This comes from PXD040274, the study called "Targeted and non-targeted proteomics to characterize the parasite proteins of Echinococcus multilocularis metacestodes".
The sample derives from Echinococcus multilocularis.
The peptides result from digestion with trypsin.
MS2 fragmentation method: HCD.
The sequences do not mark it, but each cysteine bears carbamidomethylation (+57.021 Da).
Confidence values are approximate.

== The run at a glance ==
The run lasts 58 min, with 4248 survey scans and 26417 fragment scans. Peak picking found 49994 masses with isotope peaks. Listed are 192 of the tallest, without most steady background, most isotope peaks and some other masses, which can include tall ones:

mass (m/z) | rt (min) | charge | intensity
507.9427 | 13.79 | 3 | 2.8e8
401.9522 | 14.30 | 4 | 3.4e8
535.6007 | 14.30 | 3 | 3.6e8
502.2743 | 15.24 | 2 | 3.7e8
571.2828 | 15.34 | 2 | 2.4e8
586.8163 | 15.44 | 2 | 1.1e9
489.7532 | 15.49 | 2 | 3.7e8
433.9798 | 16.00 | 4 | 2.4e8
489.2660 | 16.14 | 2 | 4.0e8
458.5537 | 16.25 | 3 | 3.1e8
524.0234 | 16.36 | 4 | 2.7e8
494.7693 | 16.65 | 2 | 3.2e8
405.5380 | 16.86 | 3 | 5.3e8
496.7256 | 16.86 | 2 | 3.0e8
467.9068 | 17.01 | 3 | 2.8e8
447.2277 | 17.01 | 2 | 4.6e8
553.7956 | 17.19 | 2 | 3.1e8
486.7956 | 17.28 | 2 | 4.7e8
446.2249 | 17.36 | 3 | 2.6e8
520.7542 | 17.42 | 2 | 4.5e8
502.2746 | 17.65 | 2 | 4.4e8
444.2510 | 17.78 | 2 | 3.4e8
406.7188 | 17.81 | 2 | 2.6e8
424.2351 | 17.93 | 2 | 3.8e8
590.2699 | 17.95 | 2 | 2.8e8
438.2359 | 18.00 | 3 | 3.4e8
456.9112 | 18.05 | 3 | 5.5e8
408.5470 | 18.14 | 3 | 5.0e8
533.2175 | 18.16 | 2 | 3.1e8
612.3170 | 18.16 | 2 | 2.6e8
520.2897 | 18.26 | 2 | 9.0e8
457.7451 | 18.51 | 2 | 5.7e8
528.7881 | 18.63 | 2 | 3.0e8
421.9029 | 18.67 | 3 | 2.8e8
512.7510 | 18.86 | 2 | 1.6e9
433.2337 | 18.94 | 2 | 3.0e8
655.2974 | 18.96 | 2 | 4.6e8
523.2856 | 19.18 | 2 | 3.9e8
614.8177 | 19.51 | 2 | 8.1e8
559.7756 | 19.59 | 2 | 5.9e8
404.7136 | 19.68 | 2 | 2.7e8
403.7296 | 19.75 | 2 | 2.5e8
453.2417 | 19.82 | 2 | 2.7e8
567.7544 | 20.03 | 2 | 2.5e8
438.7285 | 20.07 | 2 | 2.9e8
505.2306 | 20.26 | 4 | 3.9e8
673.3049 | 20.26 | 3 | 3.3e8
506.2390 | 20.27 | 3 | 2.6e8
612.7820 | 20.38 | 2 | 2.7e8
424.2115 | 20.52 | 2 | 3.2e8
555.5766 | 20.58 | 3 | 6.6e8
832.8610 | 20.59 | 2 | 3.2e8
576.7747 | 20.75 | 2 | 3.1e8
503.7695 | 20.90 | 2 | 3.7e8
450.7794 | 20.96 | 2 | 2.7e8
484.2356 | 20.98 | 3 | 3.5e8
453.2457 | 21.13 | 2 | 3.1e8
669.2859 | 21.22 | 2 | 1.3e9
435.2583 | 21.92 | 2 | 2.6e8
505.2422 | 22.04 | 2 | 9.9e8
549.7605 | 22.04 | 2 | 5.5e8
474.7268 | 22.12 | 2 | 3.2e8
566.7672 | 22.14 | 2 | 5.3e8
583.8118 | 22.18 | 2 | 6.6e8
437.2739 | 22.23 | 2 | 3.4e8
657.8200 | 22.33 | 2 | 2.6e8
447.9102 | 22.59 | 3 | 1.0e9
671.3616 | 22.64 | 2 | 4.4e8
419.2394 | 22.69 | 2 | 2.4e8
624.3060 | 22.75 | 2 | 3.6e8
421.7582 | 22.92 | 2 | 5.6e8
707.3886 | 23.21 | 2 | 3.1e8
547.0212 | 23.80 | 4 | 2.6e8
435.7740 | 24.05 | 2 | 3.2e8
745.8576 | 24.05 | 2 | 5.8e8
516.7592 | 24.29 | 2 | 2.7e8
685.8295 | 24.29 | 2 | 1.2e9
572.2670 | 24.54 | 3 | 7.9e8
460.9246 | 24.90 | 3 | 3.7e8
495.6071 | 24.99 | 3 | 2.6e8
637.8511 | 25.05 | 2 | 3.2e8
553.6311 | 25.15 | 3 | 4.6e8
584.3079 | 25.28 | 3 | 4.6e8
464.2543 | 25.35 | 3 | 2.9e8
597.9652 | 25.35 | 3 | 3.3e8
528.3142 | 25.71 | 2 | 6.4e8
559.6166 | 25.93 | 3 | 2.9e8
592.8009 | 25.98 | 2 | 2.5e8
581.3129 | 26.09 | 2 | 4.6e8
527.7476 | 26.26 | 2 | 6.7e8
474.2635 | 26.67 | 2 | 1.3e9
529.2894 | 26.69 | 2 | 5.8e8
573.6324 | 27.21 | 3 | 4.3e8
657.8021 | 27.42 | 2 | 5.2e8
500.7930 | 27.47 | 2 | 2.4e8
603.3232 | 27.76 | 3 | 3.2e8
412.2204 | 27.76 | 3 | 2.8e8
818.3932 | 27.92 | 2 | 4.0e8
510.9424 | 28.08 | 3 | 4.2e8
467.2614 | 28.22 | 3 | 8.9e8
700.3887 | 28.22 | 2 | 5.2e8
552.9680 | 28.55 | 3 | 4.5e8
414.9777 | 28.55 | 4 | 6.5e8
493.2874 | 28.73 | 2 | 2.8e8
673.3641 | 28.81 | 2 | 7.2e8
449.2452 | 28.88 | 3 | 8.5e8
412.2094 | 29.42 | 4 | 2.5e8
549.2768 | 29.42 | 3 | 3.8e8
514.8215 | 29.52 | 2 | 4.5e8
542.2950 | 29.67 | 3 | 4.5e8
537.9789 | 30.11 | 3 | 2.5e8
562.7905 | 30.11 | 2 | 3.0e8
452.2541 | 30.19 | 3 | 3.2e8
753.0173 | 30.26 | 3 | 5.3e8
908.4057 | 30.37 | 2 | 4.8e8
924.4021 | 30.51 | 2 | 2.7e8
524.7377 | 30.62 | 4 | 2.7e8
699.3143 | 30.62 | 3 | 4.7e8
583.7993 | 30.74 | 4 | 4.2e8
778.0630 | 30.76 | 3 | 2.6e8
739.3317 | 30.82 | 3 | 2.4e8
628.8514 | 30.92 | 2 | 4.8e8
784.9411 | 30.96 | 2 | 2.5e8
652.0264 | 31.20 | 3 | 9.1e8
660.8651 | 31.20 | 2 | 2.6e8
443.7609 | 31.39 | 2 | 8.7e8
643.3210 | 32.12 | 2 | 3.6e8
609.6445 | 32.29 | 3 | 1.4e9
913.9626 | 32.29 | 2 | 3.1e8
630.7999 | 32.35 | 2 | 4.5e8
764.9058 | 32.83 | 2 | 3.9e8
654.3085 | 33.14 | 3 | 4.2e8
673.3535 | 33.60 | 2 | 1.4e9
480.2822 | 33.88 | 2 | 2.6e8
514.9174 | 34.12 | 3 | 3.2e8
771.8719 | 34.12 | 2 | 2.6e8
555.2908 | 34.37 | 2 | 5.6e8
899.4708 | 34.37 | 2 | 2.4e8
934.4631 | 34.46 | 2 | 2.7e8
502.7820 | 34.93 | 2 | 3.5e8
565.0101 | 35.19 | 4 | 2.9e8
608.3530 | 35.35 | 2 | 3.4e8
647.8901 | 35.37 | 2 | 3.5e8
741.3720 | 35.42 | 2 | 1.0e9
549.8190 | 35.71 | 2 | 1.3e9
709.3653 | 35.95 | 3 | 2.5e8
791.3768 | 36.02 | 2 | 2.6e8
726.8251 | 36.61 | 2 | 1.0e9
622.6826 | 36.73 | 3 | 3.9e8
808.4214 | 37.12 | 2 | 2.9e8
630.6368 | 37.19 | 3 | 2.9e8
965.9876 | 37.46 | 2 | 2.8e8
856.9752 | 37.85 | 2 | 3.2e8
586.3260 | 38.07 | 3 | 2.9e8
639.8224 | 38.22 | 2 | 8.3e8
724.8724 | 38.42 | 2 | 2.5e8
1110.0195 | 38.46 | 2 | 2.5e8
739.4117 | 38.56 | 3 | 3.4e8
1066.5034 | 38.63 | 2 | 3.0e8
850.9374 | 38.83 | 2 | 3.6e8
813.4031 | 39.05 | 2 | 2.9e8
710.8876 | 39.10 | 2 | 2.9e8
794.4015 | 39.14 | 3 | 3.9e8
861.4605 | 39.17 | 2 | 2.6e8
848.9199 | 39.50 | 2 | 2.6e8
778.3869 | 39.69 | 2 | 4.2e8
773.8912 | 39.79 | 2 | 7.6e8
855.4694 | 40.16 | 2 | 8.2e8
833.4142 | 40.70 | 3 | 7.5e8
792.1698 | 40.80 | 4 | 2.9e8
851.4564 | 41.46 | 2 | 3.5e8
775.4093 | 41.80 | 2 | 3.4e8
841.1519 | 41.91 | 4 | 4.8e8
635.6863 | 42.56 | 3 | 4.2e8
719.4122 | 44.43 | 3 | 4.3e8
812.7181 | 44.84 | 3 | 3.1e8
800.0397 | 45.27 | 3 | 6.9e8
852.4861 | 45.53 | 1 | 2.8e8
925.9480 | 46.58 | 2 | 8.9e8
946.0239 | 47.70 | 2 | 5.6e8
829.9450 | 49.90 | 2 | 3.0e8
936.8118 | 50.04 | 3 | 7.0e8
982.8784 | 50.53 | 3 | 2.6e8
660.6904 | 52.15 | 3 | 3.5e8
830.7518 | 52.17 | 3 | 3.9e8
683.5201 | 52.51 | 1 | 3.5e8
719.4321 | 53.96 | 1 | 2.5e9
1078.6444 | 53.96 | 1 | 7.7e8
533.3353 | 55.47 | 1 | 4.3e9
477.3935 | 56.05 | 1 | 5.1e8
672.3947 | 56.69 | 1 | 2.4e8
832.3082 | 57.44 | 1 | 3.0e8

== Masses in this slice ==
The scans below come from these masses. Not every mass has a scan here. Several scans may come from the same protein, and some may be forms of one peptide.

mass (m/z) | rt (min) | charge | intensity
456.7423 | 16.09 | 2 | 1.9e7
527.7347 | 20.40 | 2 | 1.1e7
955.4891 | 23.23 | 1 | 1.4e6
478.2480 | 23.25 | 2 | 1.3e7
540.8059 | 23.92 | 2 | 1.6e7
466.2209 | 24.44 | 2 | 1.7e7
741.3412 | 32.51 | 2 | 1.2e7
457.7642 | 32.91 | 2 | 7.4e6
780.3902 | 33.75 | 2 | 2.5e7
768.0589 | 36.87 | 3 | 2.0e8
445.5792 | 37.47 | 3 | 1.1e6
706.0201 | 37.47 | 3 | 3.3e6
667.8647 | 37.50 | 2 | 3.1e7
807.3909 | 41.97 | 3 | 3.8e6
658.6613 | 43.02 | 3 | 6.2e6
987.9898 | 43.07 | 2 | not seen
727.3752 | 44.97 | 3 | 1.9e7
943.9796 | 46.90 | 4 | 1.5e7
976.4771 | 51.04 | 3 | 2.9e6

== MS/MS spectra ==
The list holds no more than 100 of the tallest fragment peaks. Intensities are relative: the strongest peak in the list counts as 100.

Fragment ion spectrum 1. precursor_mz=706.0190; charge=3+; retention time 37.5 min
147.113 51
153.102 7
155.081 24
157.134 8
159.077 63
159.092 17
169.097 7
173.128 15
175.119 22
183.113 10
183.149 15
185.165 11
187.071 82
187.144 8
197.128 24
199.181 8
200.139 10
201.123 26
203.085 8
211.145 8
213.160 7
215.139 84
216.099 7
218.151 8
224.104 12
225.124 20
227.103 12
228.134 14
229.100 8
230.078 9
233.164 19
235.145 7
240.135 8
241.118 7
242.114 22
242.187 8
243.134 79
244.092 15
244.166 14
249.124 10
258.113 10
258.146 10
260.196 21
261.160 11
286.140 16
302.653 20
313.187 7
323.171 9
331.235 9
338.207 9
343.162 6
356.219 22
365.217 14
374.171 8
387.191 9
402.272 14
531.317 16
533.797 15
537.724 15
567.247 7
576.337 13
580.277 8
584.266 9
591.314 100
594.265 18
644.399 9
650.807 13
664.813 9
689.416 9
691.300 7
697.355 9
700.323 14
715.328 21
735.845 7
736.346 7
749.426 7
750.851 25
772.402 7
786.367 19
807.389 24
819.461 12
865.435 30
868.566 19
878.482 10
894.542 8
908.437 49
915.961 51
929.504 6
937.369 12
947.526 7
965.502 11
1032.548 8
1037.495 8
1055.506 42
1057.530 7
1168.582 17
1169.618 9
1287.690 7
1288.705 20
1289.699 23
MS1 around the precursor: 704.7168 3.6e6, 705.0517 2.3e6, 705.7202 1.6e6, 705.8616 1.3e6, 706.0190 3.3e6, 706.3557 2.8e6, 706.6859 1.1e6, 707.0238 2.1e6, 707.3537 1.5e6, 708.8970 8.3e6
Putative IDs:
1. DAVTGECFRADHLIEAALK [99%]
Matched peaks:
147.11	y1
159.08	a2
187.07	b2
242.19	y2-H2O
258.15	a3
260.20	y2
286.14	b3
331.24	y3
387.19	b4
402.27	y4
531.32	y5
644.40	y6
772.40	y13²⁺
865.44	y15²⁺
894.54	y8
915.96	y16²⁺
965.50	y17²⁺
Probable co-eluting peptide: ELLFTTDPEFAK (2+, m/z 705.86): y2 218.15, b2 243.13, b3 356.22, y3 365.22, y5 591.31, y7 807.39, y8 908.44, y9 1055.51, y10 1168.58

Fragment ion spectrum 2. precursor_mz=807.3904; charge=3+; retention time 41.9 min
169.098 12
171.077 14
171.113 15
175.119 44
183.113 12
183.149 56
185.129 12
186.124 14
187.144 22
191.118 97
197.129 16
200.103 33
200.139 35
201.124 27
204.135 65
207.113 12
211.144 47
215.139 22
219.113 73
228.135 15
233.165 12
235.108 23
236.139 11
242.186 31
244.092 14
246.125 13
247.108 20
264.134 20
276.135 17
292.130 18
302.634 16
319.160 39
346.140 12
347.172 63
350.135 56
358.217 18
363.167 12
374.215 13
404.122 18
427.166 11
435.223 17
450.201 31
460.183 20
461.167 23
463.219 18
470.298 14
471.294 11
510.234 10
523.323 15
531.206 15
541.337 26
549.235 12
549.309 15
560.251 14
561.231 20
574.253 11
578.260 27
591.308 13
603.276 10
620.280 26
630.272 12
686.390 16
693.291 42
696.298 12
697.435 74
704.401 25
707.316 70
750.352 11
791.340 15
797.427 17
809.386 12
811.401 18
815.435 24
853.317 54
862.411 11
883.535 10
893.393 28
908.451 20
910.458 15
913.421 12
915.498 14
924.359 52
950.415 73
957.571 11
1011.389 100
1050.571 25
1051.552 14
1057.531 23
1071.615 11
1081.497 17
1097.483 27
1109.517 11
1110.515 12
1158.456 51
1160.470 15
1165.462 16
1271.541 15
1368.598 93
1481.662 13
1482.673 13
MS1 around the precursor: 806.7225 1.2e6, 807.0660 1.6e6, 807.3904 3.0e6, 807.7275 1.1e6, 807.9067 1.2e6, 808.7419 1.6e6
Putative IDs:
1. FAQYADLKLPLFSACDQMDGK picked at isotope +2 [99%]
Matched peaks:
186.12	y2-H2O
191.12	a2
204.14	y2
219.11	b2
319.16	y3
347.17	b3
350.14	internal YAD
363.17	internal AQY
404.12	internal CDQ
427.17	y7²⁺
450.20	y4
463.22	internal YADL
470.30	internal DLKL
471.29	internal LPLF
510.23	b4
560.25	y5-H2O
561.23	y5-NH3
578.26	y5
693.29	y6
696.30	b6
704.40	b12²⁺
809.39	b7
853.32	y7
924.36	y8
1011.39	y9
1050.57	b9
1158.46	y10
1271.54	y11
1368.60	y12
1481.66	y13
1482.67	y13 13C

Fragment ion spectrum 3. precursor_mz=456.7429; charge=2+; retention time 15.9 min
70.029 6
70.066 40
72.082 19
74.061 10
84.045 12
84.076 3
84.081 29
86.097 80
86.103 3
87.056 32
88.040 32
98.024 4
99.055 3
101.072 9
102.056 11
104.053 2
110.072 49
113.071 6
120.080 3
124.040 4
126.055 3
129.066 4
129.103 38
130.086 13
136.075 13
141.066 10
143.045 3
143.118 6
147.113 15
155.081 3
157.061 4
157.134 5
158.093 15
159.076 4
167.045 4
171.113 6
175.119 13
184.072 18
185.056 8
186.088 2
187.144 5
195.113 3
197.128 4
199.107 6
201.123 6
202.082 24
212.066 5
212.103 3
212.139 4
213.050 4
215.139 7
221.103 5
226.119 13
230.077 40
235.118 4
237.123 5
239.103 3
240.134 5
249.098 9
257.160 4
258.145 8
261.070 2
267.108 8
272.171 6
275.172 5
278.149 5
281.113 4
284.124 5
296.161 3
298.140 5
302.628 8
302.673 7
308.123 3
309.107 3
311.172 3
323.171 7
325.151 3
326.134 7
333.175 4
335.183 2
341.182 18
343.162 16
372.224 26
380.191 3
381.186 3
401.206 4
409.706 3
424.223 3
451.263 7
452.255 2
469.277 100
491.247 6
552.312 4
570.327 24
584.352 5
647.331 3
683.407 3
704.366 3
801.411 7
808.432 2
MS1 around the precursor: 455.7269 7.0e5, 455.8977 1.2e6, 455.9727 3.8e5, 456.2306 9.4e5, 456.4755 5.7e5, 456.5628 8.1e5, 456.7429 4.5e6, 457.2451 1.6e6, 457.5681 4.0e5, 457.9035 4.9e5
Putative IDs:
1. NDLTPPQK [99%]
Matched peaks:
70.07	immonium P
74.06	immonium T
84.05	immonium Q-NH3
84.08	immonium K-NH3
86.10	immonium L/I
87.06	a1
88.04	immonium D
101.07	immonium Q
129.10	y1-H2O
130.09	y1-NH3
147.11	y1
171.11	internal TP-CO
187.14	internal LT-CO
195.11	internal PP
197.13	internal LT-H2O
199.11	internal TP
202.08	a2
212.07	b2-H2O
213.05	b2-NH3
215.14	internal LT
226.12	internal PQ
230.08	b2
257.16	y2-H2O
258.15	y2-NH3
275.17	y2
278.15	internal TPP-H2O
296.16	internal TPP
323.17	internal PPQ
325.15	b3-H2O
326.13	b3-NH3
343.16	b3
372.22	y3
451.26	y4-H2O
452.26	y4-NH3
469.28	y4
552.31	y5-H2O
570.33	y5
683.41	y6

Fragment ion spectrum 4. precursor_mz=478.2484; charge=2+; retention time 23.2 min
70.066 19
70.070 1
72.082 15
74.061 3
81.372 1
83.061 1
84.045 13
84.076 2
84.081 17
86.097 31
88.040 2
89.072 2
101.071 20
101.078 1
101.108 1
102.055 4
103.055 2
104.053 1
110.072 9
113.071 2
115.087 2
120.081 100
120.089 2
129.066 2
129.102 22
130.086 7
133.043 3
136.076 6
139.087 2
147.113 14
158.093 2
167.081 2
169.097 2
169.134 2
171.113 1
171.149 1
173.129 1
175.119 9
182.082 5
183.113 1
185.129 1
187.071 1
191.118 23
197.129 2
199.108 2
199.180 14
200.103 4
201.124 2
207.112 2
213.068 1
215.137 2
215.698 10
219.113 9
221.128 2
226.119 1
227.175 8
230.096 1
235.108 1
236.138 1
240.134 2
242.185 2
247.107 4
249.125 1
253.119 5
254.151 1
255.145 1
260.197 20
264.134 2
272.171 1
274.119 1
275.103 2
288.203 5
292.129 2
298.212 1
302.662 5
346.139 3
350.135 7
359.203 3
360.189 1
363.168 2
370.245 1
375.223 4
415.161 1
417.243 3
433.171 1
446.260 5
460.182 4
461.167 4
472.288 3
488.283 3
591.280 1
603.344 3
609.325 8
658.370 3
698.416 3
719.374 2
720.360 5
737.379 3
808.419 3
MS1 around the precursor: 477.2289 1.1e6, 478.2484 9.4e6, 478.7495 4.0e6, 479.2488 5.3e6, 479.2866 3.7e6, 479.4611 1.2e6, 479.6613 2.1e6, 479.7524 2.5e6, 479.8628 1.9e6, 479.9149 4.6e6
Putative IDs:
1. FAQYADLK [99%]
Matched peaks:
84.05	immonium Q-NH3
84.08	immonium K-NH3
86.10	immonium L/I
88.04	immonium D
101.07	immonium Q
101.11	immonium K
120.08	immonium F
129.10	y1-H2O
130.09	y1-NH3
136.08	immonium Y
147.11	y1
187.07	internal AD
191.12	a2
200.10	internal AQ
207.11	internal YA-CO
219.11	b2
235.11	internal YA
242.19	y2-H2O
260.20	y2
264.13	internal QY-CO
292.13	internal QY
350.14	internal YAD
360.19	y6-H2O²⁺
363.17	internal AQY
375.22	y3
446.26	y4
609.33	y5
719.37	y6-H2O
720.36	y6-NH3
737.38	y6
808.42	y7

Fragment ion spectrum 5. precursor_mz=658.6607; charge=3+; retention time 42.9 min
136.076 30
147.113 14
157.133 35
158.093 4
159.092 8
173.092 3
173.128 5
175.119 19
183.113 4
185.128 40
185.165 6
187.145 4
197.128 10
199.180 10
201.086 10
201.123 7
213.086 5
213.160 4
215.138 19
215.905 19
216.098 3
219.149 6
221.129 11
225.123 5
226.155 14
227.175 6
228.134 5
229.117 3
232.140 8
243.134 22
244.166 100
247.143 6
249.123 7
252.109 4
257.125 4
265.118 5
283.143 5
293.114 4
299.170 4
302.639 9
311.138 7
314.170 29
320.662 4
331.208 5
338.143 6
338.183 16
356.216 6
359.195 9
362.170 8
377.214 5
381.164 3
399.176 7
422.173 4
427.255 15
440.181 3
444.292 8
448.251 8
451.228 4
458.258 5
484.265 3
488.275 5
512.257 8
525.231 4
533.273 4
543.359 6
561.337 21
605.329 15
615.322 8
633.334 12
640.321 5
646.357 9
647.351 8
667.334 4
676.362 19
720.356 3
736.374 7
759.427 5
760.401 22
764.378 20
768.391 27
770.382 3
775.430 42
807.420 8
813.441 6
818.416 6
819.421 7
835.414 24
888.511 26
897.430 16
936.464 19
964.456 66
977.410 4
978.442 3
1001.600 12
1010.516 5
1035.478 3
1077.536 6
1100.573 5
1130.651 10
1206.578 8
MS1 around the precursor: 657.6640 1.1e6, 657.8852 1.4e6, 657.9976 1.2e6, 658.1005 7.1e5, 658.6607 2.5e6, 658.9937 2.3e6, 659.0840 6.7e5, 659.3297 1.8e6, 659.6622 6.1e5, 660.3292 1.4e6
Putative IDs:
1. VREFTMAEIEYFVDPK [99%]
Matched peaks:
136.08	immonium Y
147.11	y1
226.16	y2-H2O
244.17	y2
359.20	y3
362.17	internal FVD
422.17	internal EYF-H2O
440.18	internal EYF
458.26	y4
525.23	internal YFVD
605.33	y5
615.32	b5-H2O
633.33	b5
764.38	b6
768.39	y6
807.42	a7
835.41	b7
897.43	y7
936.46	a8
964.46	b8
1010.52	y8
1077.54	b9
1206.58	b10
Probable co-eluting peptide: ALELIVDLATTR (2+, m/z 657.89): y1 175.12, b2 185.13, b3 314.17, y3 377.21, b4 427.26, y4 448.25, y5 561.34, y6 676.36, y7 775.43, y8 888.51, y9 1001.60

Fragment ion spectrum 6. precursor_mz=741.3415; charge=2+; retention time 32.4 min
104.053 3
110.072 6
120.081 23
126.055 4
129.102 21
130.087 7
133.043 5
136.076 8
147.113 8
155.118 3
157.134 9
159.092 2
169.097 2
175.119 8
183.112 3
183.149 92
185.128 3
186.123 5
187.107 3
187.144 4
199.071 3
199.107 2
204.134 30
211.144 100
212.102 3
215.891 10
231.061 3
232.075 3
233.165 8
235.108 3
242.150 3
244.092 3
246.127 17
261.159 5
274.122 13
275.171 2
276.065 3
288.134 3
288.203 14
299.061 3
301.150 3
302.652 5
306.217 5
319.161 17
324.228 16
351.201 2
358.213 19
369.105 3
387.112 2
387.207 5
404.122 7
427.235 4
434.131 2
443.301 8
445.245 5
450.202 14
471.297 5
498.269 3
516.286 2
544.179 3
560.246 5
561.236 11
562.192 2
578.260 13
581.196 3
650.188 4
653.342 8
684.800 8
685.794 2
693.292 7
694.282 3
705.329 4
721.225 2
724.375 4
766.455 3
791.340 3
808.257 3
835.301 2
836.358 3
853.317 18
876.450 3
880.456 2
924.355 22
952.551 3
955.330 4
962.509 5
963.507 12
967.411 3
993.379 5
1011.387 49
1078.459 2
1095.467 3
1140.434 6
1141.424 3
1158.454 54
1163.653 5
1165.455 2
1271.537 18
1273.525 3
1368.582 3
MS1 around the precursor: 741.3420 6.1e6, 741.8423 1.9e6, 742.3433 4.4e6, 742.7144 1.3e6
Putative IDs:
1. LPLFSACDQMDGK [99%]
Matched peaks:
104.05	immonium M
120.08	immonium F
129.10	y1-H2O
130.09	y1-NH3
133.04	immonium C(cam)
147.11	y1
183.15	a2
186.12	y2-H2O
187.11	y2-NH3
204.13	y2
211.14	b2
232.08	internal AC
233.17	internal LF-CO
235.11	internal FS
244.09	internal DQ
261.16	internal LF
276.07	internal CD
301.15	y3-H2O
306.22	b3-H2O
319.16	y3
324.23	b3
358.21	internal PLF
404.12	internal CDQ
434.13	internal SACD
443.30	a4
445.25	internal PLFS
450.20	y4
471.30	b4
560.25	y5-H2O
561.24	y5-NH3
578.26	y5
684.80	y12²⁺
693.29	y6
835.30	y7-H2O
853.32	y7
924.36	y8
993.38	y9-H2O
1011.39	y9
1141.42	y10-NH3
1158.45	y10
1271.54	y11
1368.58	y12

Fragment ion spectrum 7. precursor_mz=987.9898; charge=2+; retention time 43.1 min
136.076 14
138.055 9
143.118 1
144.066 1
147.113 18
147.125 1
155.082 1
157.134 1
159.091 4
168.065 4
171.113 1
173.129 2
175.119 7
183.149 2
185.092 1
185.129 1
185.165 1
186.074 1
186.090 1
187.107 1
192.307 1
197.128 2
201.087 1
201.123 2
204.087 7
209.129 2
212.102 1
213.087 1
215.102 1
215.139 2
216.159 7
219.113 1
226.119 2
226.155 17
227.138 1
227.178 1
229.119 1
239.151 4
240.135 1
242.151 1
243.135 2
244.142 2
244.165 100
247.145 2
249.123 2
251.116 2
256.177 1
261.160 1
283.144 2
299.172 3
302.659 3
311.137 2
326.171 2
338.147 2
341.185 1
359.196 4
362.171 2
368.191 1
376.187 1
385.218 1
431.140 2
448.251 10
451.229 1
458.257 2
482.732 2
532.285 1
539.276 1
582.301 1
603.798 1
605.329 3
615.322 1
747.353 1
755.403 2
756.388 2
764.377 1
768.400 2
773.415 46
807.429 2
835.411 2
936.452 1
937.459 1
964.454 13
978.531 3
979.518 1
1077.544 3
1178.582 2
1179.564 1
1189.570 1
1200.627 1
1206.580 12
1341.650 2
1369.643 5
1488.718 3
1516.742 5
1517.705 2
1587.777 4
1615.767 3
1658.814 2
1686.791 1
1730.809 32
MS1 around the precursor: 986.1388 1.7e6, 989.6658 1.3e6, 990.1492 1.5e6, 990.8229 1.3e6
Putative IDs:
1. VREFTMAEIEYFVDPK picked at isotope +1 [99%]
Matched peaks:
136.08	immonium Y
147.11	y1
185.09	internal DP-CO
187.11	internal VD-CO
201.09	internal AE
213.09	internal DP
215.10	internal VD
215.14	internal EI-CO
226.16	y2-H2O
227.14	y2-NH3
239.15	b2-NH3
243.14	internal EI
244.17	y2
247.15	internal FV
249.12	internal FT
256.18	b2
283.14	internal YF-CO
311.14	internal YF
341.19	y3-H2O
359.20	y3
362.17	internal FVD
368.19	b3-NH3
385.22	b3
458.26	y4
482.73	b8²⁺
532.29	b4
539.28	b9²⁺
603.80	b10²⁺
605.33	y5
615.32	b5-H2O
747.35	b6-NH3
764.38	b6
768.40	y6
835.41	b7
964.45	b8
1077.54	b9
1178.58	a10
1189.57	b10-NH3
1206.58	b10
1341.65	y11
1369.64	b11
1587.78	a13
1615.77	b13
1730.81	b14

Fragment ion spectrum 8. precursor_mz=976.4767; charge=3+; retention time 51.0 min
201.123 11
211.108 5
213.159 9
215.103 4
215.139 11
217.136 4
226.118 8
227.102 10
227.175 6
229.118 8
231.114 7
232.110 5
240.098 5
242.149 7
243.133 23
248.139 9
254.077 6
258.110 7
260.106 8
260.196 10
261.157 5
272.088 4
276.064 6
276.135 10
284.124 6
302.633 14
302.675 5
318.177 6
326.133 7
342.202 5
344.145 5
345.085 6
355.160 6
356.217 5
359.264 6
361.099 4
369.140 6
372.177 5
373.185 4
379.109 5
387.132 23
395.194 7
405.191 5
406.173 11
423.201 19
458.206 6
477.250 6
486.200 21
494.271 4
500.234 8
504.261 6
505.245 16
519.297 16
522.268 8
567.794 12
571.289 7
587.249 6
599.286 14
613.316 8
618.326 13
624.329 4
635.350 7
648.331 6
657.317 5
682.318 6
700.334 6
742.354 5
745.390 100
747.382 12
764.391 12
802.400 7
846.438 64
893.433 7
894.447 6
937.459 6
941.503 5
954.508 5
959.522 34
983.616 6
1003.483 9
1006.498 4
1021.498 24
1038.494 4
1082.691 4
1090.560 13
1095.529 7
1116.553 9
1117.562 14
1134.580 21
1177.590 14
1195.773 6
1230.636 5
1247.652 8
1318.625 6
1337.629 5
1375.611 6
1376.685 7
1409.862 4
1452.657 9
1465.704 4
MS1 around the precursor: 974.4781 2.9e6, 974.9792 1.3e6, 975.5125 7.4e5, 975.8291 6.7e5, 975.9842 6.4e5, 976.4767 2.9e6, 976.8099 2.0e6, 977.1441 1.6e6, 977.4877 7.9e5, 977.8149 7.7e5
Putative IDs:
1. QFFVLEEQLLEVDCSMLTPECVLK [99%]
Matched peaks:
201.12	internal EV-CO
211.11	internal EV-H2O
213.16	internal VL
215.10	internal VD
215.14	internal LT
227.10	internal PE
227.18	internal LL
229.12	internal EV
232.11	internal CV-CO
242.15	internal QL
243.13	internal LE
248.14	a2
260.11	internal CV
260.20	y2
276.06	internal DC
276.14	b2
326.13	internal EVD-H2O
342.20	internal VLE
344.15	internal EVD
356.22	internal LLE
359.26	y3
361.10	internal CSM-H2O
372.18	internal LEE
379.11	internal CSM
387.13	internal PEC
405.19	b3-H2O
406.17	b3-NH3
423.20	b3
486.20	internal PECV
494.27	a4
500.23	internal LEEQ
504.26	b4-H2O
505.25	b4-NH3
519.30	y4
522.27	b4
599.29	internal PECVL
618.33	b5-NH3
635.35	b5
648.33	y5
745.39	y6
747.38	b6-NH3
764.39	b6
846.44	y7
893.43	b7
941.50	y8-H2O
959.52	y8
1003.48	b8-H2O
1021.50	b8
1090.56	y9
1116.55	b9-H2O
1117.56	b9-NH3
1134.58	b9
1177.59	y10
1230.64	b10-NH3
1247.65	b10
1337.63	y11
1376.69	b11
1452.66	y12

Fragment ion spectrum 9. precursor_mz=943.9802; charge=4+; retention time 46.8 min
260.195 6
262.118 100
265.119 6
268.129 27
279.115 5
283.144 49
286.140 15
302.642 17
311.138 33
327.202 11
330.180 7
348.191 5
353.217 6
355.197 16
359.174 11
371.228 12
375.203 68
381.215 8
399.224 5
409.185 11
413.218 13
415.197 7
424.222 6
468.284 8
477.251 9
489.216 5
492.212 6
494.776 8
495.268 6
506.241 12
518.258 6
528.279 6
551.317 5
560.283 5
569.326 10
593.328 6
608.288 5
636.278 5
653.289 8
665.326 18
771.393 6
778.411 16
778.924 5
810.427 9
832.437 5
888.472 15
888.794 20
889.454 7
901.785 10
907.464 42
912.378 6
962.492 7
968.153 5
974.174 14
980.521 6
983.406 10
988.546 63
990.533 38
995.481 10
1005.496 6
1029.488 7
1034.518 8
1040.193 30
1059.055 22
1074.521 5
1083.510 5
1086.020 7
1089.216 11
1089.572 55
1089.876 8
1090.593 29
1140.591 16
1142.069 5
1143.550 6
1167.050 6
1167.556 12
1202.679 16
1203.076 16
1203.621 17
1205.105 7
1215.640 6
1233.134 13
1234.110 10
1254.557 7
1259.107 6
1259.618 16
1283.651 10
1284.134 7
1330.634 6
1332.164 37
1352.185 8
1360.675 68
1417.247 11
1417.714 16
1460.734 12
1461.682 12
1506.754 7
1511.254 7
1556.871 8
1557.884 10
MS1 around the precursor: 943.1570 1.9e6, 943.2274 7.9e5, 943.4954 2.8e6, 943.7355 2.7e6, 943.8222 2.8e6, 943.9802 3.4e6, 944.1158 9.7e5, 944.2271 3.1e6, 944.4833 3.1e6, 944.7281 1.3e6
Putative IDs:
1. FNLMFPTSIGPTGQYHGFLRPETAQGIFVNFQR picked at isotope +2 [99%]
Matched peaks:
262.12	b2
268.13	internal PTS-H2O
286.14	internal PTS
355.20	internal SIGP
359.17	internal NLM
375.20	b3
399.22	internal PTSI
489.22	b4-NH3
506.24	b4
636.28	b5-NH3
810.43	y6
888.47	y15²⁺
907.46	y24³⁺
974.17	y26³⁺
980.52	y8
990.53	y17²⁺
1034.52	b9-NH3
1040.19	y28³⁺
1059.06	y18²⁺
1089.22	y29³⁺
1140.59	y19²⁺
1233.13	y21²⁺
1283.65	y22²⁺
1332.16	b24²⁺
1352.19	y24-NH3²⁺
1360.68	y24²⁺
1417.25	y25²⁺
1460.73	y26²⁺
1506.75	y13
1511.25	y27²⁺

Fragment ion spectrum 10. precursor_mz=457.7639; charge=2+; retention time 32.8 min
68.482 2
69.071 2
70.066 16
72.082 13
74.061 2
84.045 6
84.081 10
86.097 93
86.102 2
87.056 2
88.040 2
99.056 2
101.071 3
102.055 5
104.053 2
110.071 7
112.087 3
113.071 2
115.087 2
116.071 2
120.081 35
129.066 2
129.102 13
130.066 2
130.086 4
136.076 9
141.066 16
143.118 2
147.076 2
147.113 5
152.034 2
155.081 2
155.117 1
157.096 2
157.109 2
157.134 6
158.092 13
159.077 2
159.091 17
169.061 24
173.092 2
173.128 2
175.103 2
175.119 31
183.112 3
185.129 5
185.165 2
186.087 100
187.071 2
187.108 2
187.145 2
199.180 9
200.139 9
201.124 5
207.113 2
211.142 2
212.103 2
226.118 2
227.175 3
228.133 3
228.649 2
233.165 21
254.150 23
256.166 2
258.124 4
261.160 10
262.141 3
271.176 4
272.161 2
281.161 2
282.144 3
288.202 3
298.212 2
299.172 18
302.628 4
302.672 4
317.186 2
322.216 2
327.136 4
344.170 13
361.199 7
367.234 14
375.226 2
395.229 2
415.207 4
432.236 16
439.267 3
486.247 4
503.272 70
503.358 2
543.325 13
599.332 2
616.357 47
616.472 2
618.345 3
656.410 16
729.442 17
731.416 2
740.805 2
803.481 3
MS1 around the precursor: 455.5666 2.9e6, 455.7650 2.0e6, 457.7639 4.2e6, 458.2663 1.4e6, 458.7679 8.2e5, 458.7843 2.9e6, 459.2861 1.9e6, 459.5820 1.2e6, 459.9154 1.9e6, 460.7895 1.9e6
Putative IDs:
1. ANLLAAWR [99%]
Matched peaks:
86.10	immonium L/I
87.06	immonium N
112.09	immonium R-NH3
157.11	y1-H2O
157.13	internal LA-CO
158.09	a2
159.09	immonium W
169.06	b2-NH3
175.12	y1
185.13	internal LA
186.09	b2
199.18	internal LL-CO
200.14	internal NL-CO
227.18	internal LL
228.13	internal NL
256.17	internal LAA
258.12	internal AW
271.18	a3
281.16	b3-H2O
282.14	b3-NH3
298.21	internal LLA
299.17	b3
344.17	y2-NH3
361.20	y2
395.23	b4-NH3
415.21	y3-NH3
432.24	y3
486.25	y4-NH3
503.27	y4
599.33	y5-NH3
616.36	y5
729.44	y6

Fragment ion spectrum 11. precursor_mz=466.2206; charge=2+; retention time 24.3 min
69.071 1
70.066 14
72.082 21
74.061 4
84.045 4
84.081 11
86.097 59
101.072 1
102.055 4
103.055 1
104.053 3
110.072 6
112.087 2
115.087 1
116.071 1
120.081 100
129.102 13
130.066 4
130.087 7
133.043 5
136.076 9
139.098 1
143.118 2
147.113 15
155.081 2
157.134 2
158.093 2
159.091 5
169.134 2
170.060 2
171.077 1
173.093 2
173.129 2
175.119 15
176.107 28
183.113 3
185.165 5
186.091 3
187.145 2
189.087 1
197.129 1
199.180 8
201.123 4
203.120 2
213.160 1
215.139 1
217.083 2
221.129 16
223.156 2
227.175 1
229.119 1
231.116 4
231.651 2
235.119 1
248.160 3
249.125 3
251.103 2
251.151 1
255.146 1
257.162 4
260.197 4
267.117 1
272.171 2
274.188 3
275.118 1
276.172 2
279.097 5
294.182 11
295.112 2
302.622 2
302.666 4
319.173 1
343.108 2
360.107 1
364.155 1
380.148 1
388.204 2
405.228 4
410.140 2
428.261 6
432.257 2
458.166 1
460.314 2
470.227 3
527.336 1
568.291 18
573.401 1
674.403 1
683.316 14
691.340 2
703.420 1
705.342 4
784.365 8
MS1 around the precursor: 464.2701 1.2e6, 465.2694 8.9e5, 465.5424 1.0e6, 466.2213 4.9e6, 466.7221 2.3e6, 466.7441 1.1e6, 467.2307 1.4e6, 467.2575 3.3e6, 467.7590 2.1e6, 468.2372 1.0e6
Putative IDs:
1. FTDYMVR [99%]
Matched peaks:
72.08	immonium V
74.06	immonium T
104.05	immonium M
112.09	immonium R-NH3
120.08	immonium F
136.08	immonium Y
158.09	y1-NH3
175.12	y1
189.09	internal TD-CO
217.08	internal TD
221.13	a2
231.12	b2-H2O
249.13	b2
251.10	internal DY-CO
257.16	y2-NH3
267.12	internal YM-CO
274.19	y2
279.10	internal DY
295.11	internal YM
364.16	b3
380.15	internal TDY
388.20	y3-NH3
405.23	y3
410.14	internal DYM
568.29	y4
683.32	y5
784.37	y6

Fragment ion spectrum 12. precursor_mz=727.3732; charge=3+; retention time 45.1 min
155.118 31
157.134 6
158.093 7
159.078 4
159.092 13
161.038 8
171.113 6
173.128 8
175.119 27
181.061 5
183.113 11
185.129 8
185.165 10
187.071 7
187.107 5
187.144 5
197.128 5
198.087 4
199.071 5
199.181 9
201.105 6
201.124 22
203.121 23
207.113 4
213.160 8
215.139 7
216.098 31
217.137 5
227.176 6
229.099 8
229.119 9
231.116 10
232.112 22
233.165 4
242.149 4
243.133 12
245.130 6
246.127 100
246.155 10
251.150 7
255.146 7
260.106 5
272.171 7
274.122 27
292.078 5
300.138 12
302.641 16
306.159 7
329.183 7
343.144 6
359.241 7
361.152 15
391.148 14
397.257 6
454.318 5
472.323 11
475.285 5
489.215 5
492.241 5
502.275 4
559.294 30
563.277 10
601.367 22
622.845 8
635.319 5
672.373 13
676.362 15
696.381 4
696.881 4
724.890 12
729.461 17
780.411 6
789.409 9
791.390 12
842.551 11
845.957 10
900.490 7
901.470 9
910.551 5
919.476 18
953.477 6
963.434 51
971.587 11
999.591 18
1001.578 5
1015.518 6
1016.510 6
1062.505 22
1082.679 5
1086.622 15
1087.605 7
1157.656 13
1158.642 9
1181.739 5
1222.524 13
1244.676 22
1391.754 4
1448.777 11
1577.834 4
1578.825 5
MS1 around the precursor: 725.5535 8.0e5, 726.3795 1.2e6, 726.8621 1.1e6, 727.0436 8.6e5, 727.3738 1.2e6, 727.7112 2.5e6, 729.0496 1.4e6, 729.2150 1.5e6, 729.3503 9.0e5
Putative IDs:
1. CLSQLEGFSADELKELIAR picked at isotope +1 [99%]
Matched peaks:
158.09	y1-NH3
175.12	y1
246.13	a2
246.16	y2
274.12	b2
329.18	internal LSQ
343.14	b3-H2O
359.24	y3
361.15	b3
472.32	y4
489.22	b4
601.37	y5
622.85	y11²⁺
696.38	y12²⁺
696.88	y12²⁺ 13C
724.89	y13²⁺
729.46	y6
780.41	y14-H2O²⁺
789.41	y14²⁺
842.55	y7
845.96	y15²⁺
901.47	y16-NH3²⁺
971.59	y8
1086.62	y9
1157.66	y10
1244.68	y11
1391.75	y12
1448.78	y13
1577.83	y14
1578.83	y14 13C

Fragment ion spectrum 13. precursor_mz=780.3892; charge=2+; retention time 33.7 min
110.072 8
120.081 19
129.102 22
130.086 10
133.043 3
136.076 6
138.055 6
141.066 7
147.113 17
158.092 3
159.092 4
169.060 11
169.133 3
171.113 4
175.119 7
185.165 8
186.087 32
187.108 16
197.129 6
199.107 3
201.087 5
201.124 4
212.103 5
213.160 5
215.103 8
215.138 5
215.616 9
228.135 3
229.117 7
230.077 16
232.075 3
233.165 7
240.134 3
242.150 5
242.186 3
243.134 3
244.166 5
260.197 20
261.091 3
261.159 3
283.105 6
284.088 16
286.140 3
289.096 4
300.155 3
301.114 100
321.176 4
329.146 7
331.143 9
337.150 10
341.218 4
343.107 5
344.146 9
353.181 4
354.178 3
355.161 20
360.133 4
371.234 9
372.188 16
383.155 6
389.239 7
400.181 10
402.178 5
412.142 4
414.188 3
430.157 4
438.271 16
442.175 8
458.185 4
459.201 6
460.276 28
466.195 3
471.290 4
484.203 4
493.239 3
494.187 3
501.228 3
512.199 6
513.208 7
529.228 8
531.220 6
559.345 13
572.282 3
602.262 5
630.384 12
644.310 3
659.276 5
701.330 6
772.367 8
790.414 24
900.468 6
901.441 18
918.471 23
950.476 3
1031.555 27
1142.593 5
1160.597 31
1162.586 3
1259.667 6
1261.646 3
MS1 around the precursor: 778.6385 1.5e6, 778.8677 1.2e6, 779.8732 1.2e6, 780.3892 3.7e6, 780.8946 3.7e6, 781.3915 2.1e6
Putative IDs:
1. ANDVEIQCAVAELK [99%]
Matched peaks:
129.10	y1-H2O
130.09	y1-NH3
133.04	immonium C(cam)
147.11	y1
158.09	a2
169.06	b2-NH3
171.11	internal AV
186.09	b2
187.11	internal DV-CO
201.09	internal AE
201.12	internal VE-CO
215.10	internal DV
215.14	internal EI-CO
229.12	internal VE
230.08	internal ND
232.08	internal CA
242.15	internal IQ
242.19	y2-H2O
243.13	internal EI
260.20	y2
283.11	b3-H2O
284.09	b3-NH3
289.10	internal QC
300.16	internal VAE
301.11	b3
329.15	internal NDV
331.14	internal CAV
344.15	internal DVE
360.13	internal QCA
372.19	a4
383.16	b4-NH3
389.24	y3
400.18	b4
402.18	internal IQC
458.19	internal NDVE
459.20	internal QCAV
460.28	y4
501.23	a5
512.20	b5-NH3
529.23	b5
531.22	internal EIQC
559.35	y5
630.38	y6
790.41	y7
900.47	y8-H2O
901.44	y8-NH3
918.47	y8
1031.56	y9
1142.59	y10-H2O
1160.60	y10
1259.67	y11

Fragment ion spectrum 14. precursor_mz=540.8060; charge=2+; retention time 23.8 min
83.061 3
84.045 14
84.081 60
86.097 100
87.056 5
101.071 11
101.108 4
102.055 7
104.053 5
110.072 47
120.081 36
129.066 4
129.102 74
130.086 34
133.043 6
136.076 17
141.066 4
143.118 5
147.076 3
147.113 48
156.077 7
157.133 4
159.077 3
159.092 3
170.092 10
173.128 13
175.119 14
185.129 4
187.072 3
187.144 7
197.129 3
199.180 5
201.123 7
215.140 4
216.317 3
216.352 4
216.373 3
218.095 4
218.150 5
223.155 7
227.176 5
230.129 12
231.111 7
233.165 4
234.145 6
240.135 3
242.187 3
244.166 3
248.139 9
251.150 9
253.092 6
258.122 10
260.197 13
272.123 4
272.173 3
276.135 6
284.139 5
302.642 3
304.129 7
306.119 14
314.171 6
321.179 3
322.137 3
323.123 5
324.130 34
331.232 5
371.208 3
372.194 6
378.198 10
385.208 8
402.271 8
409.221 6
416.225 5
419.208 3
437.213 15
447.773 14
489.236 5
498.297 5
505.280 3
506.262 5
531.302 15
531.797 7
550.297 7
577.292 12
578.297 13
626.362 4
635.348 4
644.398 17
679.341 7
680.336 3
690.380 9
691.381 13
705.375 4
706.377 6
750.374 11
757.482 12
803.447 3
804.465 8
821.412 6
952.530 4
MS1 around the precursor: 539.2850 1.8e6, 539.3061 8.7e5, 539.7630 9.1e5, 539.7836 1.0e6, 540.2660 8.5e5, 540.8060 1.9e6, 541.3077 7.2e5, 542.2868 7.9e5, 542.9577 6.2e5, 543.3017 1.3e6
Against scan 1, this peptide measures about 1035.44 Da lighter. The peaks in common include scan 1's y1, y2, y3, y4 and y6. Shifted by that mass, divided by the ion's charge: scan 1's y17²⁺ to 447.77 (y8²⁺ here).
Putative IDs:
1. ADHLIEAALK [99%]
Matched peaks:
84.05	immonium E-H2O
84.08	immonium K-NH3
86.10	immonium L/I
101.11	immonium K
102.06	immonium E
110.07	immonium H
129.10	y1-H2O
130.09	y1-NH3
147.11	y1
159.08	a2
187.07	b2
242.19	y2-H2O
260.20	y2
272.12	internal EAA
306.12	b3-H2O
314.17	internal IEA
324.13	b3
331.23	y3
385.21	internal IEAA
402.27	y4
409.22	a4
419.21	b4-H2O
437.21	b4
447.77	y8²⁺
505.28	y9²⁺
531.80	precursor-H2O²⁺
550.30	b5
644.40	y6
679.34	b6
750.37	b7
757.48	y7
821.41	b8

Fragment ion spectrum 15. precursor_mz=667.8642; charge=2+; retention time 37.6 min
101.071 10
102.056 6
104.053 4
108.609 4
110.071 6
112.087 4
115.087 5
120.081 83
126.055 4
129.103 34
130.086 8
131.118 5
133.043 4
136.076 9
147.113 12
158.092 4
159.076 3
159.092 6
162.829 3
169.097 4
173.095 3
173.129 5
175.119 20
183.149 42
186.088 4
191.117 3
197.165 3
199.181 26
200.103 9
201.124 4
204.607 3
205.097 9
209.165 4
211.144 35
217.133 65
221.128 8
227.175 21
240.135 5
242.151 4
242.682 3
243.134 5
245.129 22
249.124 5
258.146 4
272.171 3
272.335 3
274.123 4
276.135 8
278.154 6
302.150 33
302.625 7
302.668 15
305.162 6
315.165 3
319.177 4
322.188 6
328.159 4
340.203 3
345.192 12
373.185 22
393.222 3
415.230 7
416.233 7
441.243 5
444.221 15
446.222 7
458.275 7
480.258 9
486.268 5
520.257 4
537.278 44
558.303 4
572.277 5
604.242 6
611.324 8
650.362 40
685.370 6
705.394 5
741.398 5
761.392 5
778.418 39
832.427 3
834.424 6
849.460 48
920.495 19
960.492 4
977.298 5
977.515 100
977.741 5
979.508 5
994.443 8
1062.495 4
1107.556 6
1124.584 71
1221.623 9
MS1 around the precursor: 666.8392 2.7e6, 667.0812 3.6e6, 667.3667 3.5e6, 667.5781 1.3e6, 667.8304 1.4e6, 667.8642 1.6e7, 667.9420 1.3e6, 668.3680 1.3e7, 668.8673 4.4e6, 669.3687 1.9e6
Putative IDs:
1. LPFGAAQIGSAFR [99%]
Matched peaks:
101.07	immonium Q
112.09	immonium R-NH3
120.08	immonium F
158.09	y1-NH3
159.08	internal SA
175.12	y1
183.15	a2
200.10	internal AQ
205.10	internal FG
211.14	b2
217.13	internal PF-CO
240.14	internal IGS-H2O
242.15	internal QI
245.13	internal PF
258.15	internal IGS
276.14	internal FGA
302.15	internal PFG
305.16	y2-NH3
322.19	y2
328.16	internal GAAQ
340.20	b3-H2O
373.19	internal PFGA
393.22	y3
415.23	b4
416.23	y8-H2O²⁺
444.22	internal PFGAA
458.28	a5
480.26	y4
486.27	b5
520.26	y5-NH3
537.28	y5
611.32	y12²⁺
650.36	y6
685.37	b7
761.39	y7-NH3
778.42	y7
832.43	y8-NH3
849.46	y8
920.50	y9
960.49	y10-NH3
977.52	y10
1107.56	y11-NH3
1124.58	y11
1221.62	y12

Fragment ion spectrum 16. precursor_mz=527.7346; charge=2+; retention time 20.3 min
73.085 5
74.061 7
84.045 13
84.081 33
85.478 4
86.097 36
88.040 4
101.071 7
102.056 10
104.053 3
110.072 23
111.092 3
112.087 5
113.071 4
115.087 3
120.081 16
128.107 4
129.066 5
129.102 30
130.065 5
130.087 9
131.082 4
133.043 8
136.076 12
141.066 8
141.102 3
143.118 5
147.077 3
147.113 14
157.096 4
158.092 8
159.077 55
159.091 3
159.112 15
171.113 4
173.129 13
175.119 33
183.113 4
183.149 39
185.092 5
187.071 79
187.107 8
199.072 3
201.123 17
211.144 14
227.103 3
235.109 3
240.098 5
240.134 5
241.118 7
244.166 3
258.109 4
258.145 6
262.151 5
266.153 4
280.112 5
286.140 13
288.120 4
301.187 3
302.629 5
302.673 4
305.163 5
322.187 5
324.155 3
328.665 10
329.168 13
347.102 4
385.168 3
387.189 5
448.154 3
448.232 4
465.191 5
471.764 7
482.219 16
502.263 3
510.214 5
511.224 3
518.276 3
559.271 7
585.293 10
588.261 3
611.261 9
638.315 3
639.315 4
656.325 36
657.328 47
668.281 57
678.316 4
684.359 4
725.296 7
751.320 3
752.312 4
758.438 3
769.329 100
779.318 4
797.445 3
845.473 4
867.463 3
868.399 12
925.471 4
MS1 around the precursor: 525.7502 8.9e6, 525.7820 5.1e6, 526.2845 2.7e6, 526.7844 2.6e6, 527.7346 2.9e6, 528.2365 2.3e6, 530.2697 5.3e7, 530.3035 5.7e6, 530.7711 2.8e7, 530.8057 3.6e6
Compared with scan 1, this peptide measures about 1061.58 Da lighter. The peaks in common include scan 1's b2, b3 and b4. Shifted by that mass, divided by the ion's charge: that scan's y16²⁺ to 385.17 (y6²⁺ here).
Putative IDs:
1. DAVTGECFR [99%]
Matched peaks:
74.06	immonium T
84.05	immonium E-H2O
88.04	a1
102.06	immonium E
112.09	immonium R-NH3
120.08	immonium F
133.04	immonium C(cam)
143.12	internal AV-CO
158.09	y1-NH3
159.08	a2
171.11	internal AV
173.13	internal VT-CO
175.12	y1
183.11	internal VT-H2O
187.07	b2
201.12	internal VT
258.15	a3
286.14	b3
288.12	internal TGE
305.16	y2-NH3
322.19	y2
347.10	internal GEC
385.17	y6²⁺
387.19	b4
465.19	y3-NH3
482.22	y3
611.26	y4
668.28	y5
751.32	y6-H2O
769.33	y6
868.40	y7

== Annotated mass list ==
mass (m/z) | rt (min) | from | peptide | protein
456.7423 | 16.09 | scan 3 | NDLTPPQK | Glycine--tRNA ligase (A0A068YIR2)
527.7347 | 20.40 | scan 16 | DAVTGECFR | Glycine--tRNA ligase (A0A068YIR2)
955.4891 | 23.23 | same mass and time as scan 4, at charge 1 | FAQYADLK | Glycine--tRNA ligase (A0A068YIR2)
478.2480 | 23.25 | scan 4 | FAQYADLK | Glycine--tRNA ligase (A0A068YIR2)
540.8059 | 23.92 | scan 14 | ADHLIEAALK | Glycine--tRNA ligase (A0A068YIR2)
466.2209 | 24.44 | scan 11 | FTDYMVR | Glycine--tRNA ligase (A0A068YIR2)
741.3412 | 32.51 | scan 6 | LPLFSACDQMDGK | Glycine--tRNA ligase (A0A068YIR2)
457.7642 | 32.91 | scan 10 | ANLLAAWR | Glycine--tRNA ligase (A0A068YIR2)
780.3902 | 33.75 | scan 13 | ANDVEIQCAVAELK | Glycine--tRNA ligase (A0A068YIR2)
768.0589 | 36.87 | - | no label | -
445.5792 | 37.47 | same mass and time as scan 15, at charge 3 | LPFGAAQIGSAFR | Glycine--tRNA ligase (A0A068YIR2)
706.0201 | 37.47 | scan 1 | DAVTGECFRADHLIEAALK | Glycine--tRNA ligase (A0A068YIR2)
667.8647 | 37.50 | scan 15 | LPFGAAQIGSAFR | Glycine--tRNA ligase (A0A068YIR2)
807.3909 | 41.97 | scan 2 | FAQYADLKLPLFSACDQMDGK picked at isotope +2 | Glycine--tRNA ligase (A0A068YIR2)
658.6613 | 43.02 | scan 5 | VREFTMAEIEYFVDPK | Glycine--tRNA ligase (A0A068YIR2)
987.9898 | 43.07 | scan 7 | VREFTMAEIEYFVDPK picked at isotope +1 | Glycine--tRNA ligase (A0A068YIR2)
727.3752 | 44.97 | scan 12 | CLSQLEGFSADELKELIAR picked at isotope +1 | Glycine--tRNA ligase (A0A068YIR2)
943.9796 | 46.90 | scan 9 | FNLMFPTSIGPTGQYHGFLRPETAQGIFVNFQR picked at isotope +2 | Glycine--tRNA ligase (A0A068YIR2)
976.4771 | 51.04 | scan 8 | QFFVLEEQLLEVDCSMLTPECVLK | Glycine--tRNA ligase (A0A068YIR2)

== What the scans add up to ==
- Scans 1, 2, 3, 4, 5, 6, 7, 8, 9, 10, 11, 12, 13, 14, 15 and 16: 15 peptides of Glycine--tRNA ligase (EmuJ_000976400, A0A068YIR2). These scans cover residues 81-94, 156-187, 195-220, 239-257, 267-307, 316-328, 340-355 and 362-382 of its 730 residues.